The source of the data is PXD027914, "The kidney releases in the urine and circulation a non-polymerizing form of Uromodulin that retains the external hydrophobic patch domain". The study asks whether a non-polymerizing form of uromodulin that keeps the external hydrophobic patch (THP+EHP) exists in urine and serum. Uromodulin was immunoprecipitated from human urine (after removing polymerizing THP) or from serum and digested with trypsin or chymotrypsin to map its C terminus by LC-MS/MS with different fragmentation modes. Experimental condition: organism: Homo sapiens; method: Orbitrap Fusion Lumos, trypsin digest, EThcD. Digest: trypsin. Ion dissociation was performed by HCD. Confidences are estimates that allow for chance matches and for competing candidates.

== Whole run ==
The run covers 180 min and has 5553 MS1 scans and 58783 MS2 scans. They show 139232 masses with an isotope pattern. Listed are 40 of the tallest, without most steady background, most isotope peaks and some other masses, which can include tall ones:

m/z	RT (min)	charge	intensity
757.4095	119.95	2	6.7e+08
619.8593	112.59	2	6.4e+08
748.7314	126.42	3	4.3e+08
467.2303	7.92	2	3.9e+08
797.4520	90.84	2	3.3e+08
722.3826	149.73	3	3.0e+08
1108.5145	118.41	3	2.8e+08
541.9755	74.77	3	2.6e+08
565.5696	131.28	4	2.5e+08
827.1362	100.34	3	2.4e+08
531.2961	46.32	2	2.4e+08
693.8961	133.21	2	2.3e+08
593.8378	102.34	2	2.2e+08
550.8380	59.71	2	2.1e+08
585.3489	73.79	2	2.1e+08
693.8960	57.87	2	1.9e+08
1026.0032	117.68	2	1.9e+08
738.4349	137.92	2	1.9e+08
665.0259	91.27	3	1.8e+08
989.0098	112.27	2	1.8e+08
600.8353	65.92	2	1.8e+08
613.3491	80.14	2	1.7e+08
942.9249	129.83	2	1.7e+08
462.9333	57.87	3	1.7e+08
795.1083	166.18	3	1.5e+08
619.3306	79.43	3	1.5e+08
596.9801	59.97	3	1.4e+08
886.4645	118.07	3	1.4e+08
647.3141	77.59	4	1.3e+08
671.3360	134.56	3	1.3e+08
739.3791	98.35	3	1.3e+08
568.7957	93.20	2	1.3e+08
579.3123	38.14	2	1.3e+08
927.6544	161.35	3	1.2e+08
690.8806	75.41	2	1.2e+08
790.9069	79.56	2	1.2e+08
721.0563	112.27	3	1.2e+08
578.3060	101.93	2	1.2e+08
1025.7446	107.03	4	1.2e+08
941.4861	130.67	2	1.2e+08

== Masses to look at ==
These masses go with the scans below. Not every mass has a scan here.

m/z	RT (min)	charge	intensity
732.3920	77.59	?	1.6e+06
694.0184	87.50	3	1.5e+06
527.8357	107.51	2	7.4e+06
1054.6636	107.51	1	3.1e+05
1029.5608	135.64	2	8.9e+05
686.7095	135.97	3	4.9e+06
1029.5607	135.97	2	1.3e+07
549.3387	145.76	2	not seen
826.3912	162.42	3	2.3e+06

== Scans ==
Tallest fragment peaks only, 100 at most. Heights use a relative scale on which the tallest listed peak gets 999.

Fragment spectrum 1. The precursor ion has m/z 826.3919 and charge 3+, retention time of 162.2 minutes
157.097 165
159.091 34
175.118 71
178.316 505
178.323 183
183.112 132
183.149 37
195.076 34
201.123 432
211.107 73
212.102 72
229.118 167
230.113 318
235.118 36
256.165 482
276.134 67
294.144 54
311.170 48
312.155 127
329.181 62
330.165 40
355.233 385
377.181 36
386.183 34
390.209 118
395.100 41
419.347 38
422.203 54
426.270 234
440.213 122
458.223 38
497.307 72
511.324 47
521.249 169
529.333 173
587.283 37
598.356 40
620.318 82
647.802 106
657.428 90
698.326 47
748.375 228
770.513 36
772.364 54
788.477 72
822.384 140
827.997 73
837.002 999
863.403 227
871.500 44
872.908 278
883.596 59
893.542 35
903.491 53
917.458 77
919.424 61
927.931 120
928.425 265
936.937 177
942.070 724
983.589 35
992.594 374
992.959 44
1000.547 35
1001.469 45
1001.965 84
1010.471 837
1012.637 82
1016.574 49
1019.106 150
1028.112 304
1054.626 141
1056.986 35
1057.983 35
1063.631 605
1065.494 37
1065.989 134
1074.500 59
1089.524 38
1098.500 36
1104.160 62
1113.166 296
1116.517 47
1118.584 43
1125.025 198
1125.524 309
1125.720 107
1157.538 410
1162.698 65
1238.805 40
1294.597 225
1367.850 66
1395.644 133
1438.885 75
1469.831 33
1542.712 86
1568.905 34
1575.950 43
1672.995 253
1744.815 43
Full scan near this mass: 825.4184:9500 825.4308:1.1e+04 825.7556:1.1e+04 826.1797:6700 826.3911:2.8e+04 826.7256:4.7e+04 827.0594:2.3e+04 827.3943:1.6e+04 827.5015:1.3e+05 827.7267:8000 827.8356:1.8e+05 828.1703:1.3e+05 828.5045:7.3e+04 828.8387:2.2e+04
Peak identities:
y(1)	175.118
a(2)	201.123
b(2)-H2O	211.107
b(2)	229.118
int VTQ-H2O	311.170
b(3)-H2O	312.155
int VTQ	329.181
b(3)	330.165
int TQF	377.181
int FTH	386.183
y(4)	390.209
b(4)-H2O	440.213
b(4)	458.223
y(5)	521.249
b(5)-H2O	587.283
y(6)	620.318
y(11)^2	647.802
y(12)^2	698.326
y(7)	748.375
y(14)^2	822.384
y(8)	863.403
y(15)^2	872.908
y(16)-H2O^2	927.931
y(16)-NH3^2	928.425
y(16)^2	936.937
y(17)-H2O^2	1001.469
y(17)-NH3^2	1001.965
y(9)	1010.471
b(9)-NH3	1065.494
y(18)-NH3^2	1065.989
y(18)^2	1074.500
y(19)-NH3^2	1116.517
y(19)^2	1125.025
y(19)^2 isotope	1125.524
y(10)	1157.538
y(11)	1294.597
y(12)	1395.644
y(13)	1542.712
y(15)	1744.815
Proposed peptides:
1. EVTQFQTTFTHFFDQVMGASR 99%

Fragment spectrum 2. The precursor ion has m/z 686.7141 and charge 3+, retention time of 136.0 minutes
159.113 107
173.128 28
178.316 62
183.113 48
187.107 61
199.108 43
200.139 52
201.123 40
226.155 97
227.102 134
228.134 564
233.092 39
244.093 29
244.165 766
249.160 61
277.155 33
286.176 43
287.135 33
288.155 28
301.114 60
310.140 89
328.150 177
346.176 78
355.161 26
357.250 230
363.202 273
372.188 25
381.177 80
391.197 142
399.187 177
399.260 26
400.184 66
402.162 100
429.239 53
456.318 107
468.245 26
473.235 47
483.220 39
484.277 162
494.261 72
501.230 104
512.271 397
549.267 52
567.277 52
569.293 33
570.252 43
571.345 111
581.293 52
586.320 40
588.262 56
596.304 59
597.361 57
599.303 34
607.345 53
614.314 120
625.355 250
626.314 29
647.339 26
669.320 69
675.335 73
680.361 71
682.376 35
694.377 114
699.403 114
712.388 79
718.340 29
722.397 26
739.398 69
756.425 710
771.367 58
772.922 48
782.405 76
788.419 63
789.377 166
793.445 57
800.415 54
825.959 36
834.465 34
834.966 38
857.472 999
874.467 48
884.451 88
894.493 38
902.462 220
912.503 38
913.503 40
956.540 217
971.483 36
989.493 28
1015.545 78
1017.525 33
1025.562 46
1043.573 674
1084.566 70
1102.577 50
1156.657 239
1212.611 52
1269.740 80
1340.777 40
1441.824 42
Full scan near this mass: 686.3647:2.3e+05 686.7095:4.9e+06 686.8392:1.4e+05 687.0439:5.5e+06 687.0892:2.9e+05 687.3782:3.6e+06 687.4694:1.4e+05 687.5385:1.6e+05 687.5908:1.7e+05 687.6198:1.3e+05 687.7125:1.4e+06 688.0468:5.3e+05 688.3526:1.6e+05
Peak identities:
int SV-CO	159.113
int IS-CO	173.128
int IS-H2O	183.113
int SV	187.107
int PE-CO	199.108
a(3)	200.139
int IS	201.123
y(2)-H2O	226.155
int PE	227.102
b(3)	228.134
int QD	244.093
y(2)	244.165
int LY-CO	249.160
int LY	277.155
y(5)^2	286.176
int TGQ	287.135
int SVT	288.155
int GQD	301.114
int PET-H2O	310.140
int PET	328.150
y(3)	357.250
a(4)	363.202
b(4)	391.197
int PETA	399.187
int TALI	399.260
int GQDV	400.184
int TGQD	402.162
y(8)^2	429.239
y(4)	456.318
int PETAL	512.271
y(5)	571.345
int PETALI	625.355
y(6)-NH3	682.376
y(6)	699.403
b(7)	718.340
y(7)-NH3	739.398
y(7)	756.425
b(8)-H2O	771.367
b(8)	789.377
y(16)^2	834.465
y(16)^2 isotope	834.966
y(8)	857.472
a(9)	874.467
b(9)-H2O	884.451
b(9)	902.462
y(9)	956.540
b(10)	1015.545
y(10)-H2O	1025.562
y(10)	1043.573
b(11)-H2O	1084.566
b(11)	1102.577
y(11)	1156.657
y(12)	1269.740
y(13)	1340.777
y(14)	1441.824
Proposed peptides:
1. GGLYPETALISVTGQDVLPK 90%

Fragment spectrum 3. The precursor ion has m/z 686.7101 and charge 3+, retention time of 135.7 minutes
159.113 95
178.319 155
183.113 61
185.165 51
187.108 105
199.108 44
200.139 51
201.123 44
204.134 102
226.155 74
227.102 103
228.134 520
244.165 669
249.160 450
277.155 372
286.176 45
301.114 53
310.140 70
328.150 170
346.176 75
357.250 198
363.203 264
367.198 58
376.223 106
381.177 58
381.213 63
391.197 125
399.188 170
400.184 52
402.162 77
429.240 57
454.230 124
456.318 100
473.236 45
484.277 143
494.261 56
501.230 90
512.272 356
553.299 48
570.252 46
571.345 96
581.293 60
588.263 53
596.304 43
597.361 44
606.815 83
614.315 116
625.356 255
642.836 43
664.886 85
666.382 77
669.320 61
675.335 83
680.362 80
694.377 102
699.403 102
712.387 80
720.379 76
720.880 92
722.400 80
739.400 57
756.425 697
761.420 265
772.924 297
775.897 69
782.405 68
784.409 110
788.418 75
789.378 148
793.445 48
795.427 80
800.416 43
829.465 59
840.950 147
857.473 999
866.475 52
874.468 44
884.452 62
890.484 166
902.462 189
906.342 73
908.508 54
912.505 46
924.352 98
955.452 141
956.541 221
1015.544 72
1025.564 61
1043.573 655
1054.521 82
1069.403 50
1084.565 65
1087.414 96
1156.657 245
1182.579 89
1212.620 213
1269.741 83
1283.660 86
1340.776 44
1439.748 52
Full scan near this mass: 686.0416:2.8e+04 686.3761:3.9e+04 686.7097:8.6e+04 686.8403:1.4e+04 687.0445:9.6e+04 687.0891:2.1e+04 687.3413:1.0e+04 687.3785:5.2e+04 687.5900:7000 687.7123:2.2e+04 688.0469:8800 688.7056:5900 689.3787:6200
The same precursor as scan 2 and at about the same time. Recurring here: that scan's y(7), y(8), y(8)^2, y(9), y(10), y(11), y(12) and y(13).
Peak identities:
int SV-CO	159.113
int IS-H2O	183.113
int SV	187.108
int PE-CO	199.108
a(3)	200.139
int IS	201.123
y(2)-H2O	226.155
int PE	227.102
b(3)	228.134
y(2)	244.165
int LY-CO	249.160
int LY	277.155
y(5)^2	286.176
int GQD	301.114
int PET-H2O	310.140
int PET	328.150
y(3)	357.250
a(4)	363.203
b(4)	391.197
int PETA	399.188
int GQDV	400.184
int TGQD	402.162
y(8)^2	429.240
y(4)	456.318
int PETAL	512.272
y(5)	571.345
int PETALI	625.356
y(6)	699.403
y(7)-NH3	739.400
y(7)	756.425
b(8)	789.378
y(8)	857.473
a(9)	874.468
b(9)-H2O	884.452
b(9)	902.462
y(9)	956.541
b(10)	1015.544
y(10)-H2O	1025.564
y(10)	1043.573
b(11)-H2O	1084.565
y(11)	1156.657
y(12)	1269.741
y(13)	1340.776
Proposed peptides:
1. GGLYPETALISVTGQDVLPK 99%

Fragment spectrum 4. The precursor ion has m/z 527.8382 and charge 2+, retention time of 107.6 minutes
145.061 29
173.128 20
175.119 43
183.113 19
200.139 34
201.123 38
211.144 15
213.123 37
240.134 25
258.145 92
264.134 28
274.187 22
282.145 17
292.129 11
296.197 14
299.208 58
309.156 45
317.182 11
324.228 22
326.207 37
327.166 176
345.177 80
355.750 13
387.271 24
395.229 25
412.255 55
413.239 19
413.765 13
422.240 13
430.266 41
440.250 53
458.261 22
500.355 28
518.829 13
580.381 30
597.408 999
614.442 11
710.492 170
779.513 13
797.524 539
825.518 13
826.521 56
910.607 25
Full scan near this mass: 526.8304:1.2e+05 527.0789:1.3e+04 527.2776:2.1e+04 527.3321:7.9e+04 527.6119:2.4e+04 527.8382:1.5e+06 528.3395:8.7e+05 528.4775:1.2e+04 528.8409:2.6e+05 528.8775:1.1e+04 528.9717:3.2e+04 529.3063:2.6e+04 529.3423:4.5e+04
Peak identities:
b(2)	145.061
int LS-CO	173.128
y(1)	175.119
int LS-H2O	183.113
int LS	201.123
int LP	211.144
b(3)-H2O	240.134
b(3)	258.145
y(2)	274.187
y(5)^2	299.208
a(4)	317.182
int LPL	324.228
b(4)-H2O	327.166
b(4)	345.177
y(6)^2	355.750
y(3)	387.271
a(5)	430.266
b(5)-H2O	440.250
b(5)	458.261
y(4)	500.355
parent-H2O^2	518.829
y(5)-NH3	580.381
y(5)	597.408
y(6)	710.492
y(7)-H2O	779.513
y(7)	797.524
y(8)	910.607
Proposed peptides:
1. SGLSLPLLVR 90%

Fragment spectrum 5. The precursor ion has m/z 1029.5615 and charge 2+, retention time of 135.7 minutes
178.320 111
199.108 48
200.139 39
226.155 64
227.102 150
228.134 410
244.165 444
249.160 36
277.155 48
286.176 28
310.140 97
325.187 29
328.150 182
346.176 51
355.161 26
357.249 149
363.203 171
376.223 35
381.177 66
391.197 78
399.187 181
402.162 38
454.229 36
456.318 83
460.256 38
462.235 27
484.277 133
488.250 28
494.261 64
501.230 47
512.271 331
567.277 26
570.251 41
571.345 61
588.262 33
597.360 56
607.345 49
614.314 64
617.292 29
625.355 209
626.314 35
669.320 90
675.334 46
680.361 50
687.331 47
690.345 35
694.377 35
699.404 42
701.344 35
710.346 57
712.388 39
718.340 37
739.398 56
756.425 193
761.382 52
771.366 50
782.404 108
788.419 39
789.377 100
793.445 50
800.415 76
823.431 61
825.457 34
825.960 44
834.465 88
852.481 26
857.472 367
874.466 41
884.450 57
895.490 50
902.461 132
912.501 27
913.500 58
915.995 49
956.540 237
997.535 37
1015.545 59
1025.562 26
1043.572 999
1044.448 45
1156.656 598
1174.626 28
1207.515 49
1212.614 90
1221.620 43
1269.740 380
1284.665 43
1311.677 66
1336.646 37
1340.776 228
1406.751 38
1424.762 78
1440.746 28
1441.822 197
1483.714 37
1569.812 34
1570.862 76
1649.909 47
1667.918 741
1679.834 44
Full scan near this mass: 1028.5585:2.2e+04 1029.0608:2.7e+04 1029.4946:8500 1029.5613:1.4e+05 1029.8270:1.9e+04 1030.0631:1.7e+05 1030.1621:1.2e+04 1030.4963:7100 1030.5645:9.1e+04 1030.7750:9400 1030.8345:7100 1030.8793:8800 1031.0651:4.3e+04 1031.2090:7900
Same neutral mass as scan 3, at another charge and at about the same time. The peaks in common include scan 3's y(6), y(7), y(8), y(9), y(10), y(11), y(12) and y(13).
Peak identities:
int PE-CO	199.108
a(3)	200.139
y(2)-H2O	226.155
int PE	227.102
b(3)	228.134
y(2)	244.165
int LY-CO	249.160
int LY	277.155
int TAL	286.176
int PET-H2O	310.140
int PET	328.150
y(3)	357.249
a(4)	363.203
b(4)	391.197
int PETA	399.187
int TGQD	402.162
y(4)	456.318
a(5)	460.256
b(5)	488.250
int PETAL	512.271
y(5)	571.345
b(6)	617.292
int PETALI	625.355
a(7)	690.345
y(6)	699.404
b(7)	718.340
y(7)-NH3	739.398
y(7)	756.425
a(8)	761.382
b(8)-H2O	771.366
b(8)	789.377
y(16)-H2O^2	825.457
y(16)-H2O^2 isotope	825.960
y(16)^2	834.465
y(8)	857.472
a(9)	874.466
b(9)-H2O	884.450
b(9)	902.461
y(17)^2	915.995
y(9)	956.540
b(10)-H2O	997.535
b(10)	1015.545
y(10)-H2O	1025.562
y(10)	1043.572
y(11)	1156.656
y(12)	1269.740
y(13)	1340.776
y(14)	1441.822
y(15)	1570.862
y(16)-H2O	1649.909
y(16)	1667.918
Proposed peptides:
1. GGLYPETALISVTGQDVLPK 99%

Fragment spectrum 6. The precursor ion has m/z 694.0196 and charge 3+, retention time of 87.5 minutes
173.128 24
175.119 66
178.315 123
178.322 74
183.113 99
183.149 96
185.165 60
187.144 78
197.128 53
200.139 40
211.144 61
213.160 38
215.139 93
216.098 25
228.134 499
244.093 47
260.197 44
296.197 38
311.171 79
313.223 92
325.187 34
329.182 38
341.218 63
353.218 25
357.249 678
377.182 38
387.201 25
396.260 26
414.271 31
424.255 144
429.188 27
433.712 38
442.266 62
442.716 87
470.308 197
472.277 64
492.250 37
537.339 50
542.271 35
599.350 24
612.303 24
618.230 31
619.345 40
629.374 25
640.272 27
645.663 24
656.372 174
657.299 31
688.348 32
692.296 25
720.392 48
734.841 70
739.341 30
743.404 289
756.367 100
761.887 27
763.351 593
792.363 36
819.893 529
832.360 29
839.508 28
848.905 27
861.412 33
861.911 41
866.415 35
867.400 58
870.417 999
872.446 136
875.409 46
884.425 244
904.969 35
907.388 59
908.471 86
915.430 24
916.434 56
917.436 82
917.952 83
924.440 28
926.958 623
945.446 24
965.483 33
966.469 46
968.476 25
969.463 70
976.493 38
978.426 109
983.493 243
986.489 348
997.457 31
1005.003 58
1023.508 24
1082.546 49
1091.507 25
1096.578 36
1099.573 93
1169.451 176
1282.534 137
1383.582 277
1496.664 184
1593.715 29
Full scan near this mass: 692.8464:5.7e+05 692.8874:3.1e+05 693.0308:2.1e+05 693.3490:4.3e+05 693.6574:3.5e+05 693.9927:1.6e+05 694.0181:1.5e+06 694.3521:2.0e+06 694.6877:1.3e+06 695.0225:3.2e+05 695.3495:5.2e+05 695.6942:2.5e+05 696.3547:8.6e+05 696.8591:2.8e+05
Peak identities: no assignments
Proposed peptides: no reliable match

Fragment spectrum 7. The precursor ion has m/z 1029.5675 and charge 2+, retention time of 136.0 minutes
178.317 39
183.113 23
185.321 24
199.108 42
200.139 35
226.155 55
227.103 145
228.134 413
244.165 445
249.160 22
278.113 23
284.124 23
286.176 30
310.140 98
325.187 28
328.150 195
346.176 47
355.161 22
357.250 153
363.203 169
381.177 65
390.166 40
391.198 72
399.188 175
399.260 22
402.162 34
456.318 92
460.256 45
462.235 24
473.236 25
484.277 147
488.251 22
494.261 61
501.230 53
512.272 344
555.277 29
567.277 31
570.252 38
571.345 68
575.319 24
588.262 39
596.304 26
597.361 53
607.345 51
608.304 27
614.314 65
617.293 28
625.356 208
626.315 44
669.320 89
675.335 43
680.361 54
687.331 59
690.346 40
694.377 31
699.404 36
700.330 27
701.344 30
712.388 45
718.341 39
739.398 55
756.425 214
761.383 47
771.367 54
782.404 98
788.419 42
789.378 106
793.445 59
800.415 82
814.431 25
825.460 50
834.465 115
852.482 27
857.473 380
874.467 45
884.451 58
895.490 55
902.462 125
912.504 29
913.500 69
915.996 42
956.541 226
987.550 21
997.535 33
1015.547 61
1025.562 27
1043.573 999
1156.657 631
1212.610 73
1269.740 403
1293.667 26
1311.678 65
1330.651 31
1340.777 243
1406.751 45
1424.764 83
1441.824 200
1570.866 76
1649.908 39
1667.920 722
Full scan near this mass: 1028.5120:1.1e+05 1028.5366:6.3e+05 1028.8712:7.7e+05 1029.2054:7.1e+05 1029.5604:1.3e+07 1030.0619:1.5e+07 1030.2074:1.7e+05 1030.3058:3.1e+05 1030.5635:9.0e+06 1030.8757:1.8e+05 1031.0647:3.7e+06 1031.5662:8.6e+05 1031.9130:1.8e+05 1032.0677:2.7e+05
The same neutral mass as scan 2, in a different charge state and at about the same time. Recurring here: that scan's y(8), y(9), y(10), y(11), y(12), y(13), y(14) and y(16)^2.
Peak identities:
int PE-CO	199.108
a(3)	200.139
y(2)-H2O	226.155
int PE	227.103
b(3)	228.134
y(2)	244.165
int TAL	286.176
int PET-H2O	310.140
int PET	328.150
y(3)	357.250
a(4)	363.203
int YPE	390.166
b(4)	391.198
int PETA	399.188
int TALI	399.260
int TGQD	402.162
y(4)	456.318
a(5)	460.256
b(5)	488.251
int PETAL	512.272
y(5)	571.345
b(6)	617.293
int PETALI	625.356
a(7)	690.346
y(6)	699.404
b(7)-H2O	700.330
b(7)	718.341
y(7)-NH3	739.398
y(7)	756.425
a(8)	761.383
b(8)-H2O	771.367
b(8)	789.378
y(16)-H2O^2	825.460
y(16)^2	834.465
y(8)	857.473
a(9)	874.467
b(9)-H2O	884.451
b(9)	902.462
y(17)^2	915.996
y(9)	956.541
a(10)	987.550
b(10)-H2O	997.535
b(10)	1015.547
y(10)-H2O	1025.562
y(10)	1043.573
y(11)	1156.657
y(12)	1269.740
y(13)	1340.777
y(14)	1441.824
y(15)	1570.866
y(16)-H2O	1649.908
y(16)	1667.920
Proposed peptides:
1. GGLYPETALISVTGQDVLPK 90%

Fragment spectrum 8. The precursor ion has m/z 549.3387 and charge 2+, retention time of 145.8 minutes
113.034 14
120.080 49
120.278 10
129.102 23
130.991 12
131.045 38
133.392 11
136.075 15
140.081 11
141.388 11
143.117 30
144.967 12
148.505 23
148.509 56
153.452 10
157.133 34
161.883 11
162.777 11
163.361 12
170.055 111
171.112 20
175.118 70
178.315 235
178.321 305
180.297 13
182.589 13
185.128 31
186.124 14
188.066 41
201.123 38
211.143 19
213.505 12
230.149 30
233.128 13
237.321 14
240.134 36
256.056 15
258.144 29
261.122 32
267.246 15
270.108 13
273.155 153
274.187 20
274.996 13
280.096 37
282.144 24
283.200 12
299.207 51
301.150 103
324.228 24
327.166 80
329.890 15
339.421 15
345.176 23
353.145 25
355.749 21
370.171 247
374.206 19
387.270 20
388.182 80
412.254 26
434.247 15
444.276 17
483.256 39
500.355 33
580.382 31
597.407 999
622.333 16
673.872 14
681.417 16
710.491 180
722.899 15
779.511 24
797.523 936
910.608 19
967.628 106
Compared with scan 4, this peptide measures about 43.00 Da heavier. Shared peaks include that scan's y(3), y(4), y(5), y(5)^2, y(6), y(6)^2, y(7) and y(8). Moved by the same mass: scan 4's b(2) to 188.066, b(3) to 301.150, b(4) to 388.182.
Peak identities:
b(1)	131.045
int GL-CO	143.117
b(2)-H2O	170.055
int GL	171.112
y(1)	175.118
b(2)	188.066
int LS	201.123
int LP	211.143
int GLS-H2O	240.134
int GLS	258.144
a(3)	273.155
y(2)	274.187
y(5)^2	299.207
b(3)	301.150
int LPL	324.228
y(6)^2	355.749
b(4)-H2O	370.171
y(3)	387.270
b(4)	388.182
b(5)-H2O	483.256
y(4)	500.355
y(5)-NH3	580.382
y(5)	597.407
y(6)	710.491
y(7)-H2O	779.511
y(7)	797.523
y(8)	910.608
y(9)	967.628
Proposed peptides:
1. [+43.0058]-SGLSLPLLVR 90%

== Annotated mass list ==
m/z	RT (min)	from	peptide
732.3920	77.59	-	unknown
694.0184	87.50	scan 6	unknown
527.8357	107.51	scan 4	SGLSLPLLVR
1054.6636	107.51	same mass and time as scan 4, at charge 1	SGLSLPLLVR
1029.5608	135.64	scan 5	GGLYPETALISVTGQDVLPK
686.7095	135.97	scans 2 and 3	GGLYPETALISVTGQDVLPK
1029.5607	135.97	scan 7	GGLYPETALISVTGQDVLPK
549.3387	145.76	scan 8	[+43.0058]-SGLSLPLLVR
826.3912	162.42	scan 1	EVTQFQTTFTHFFDQVMGASR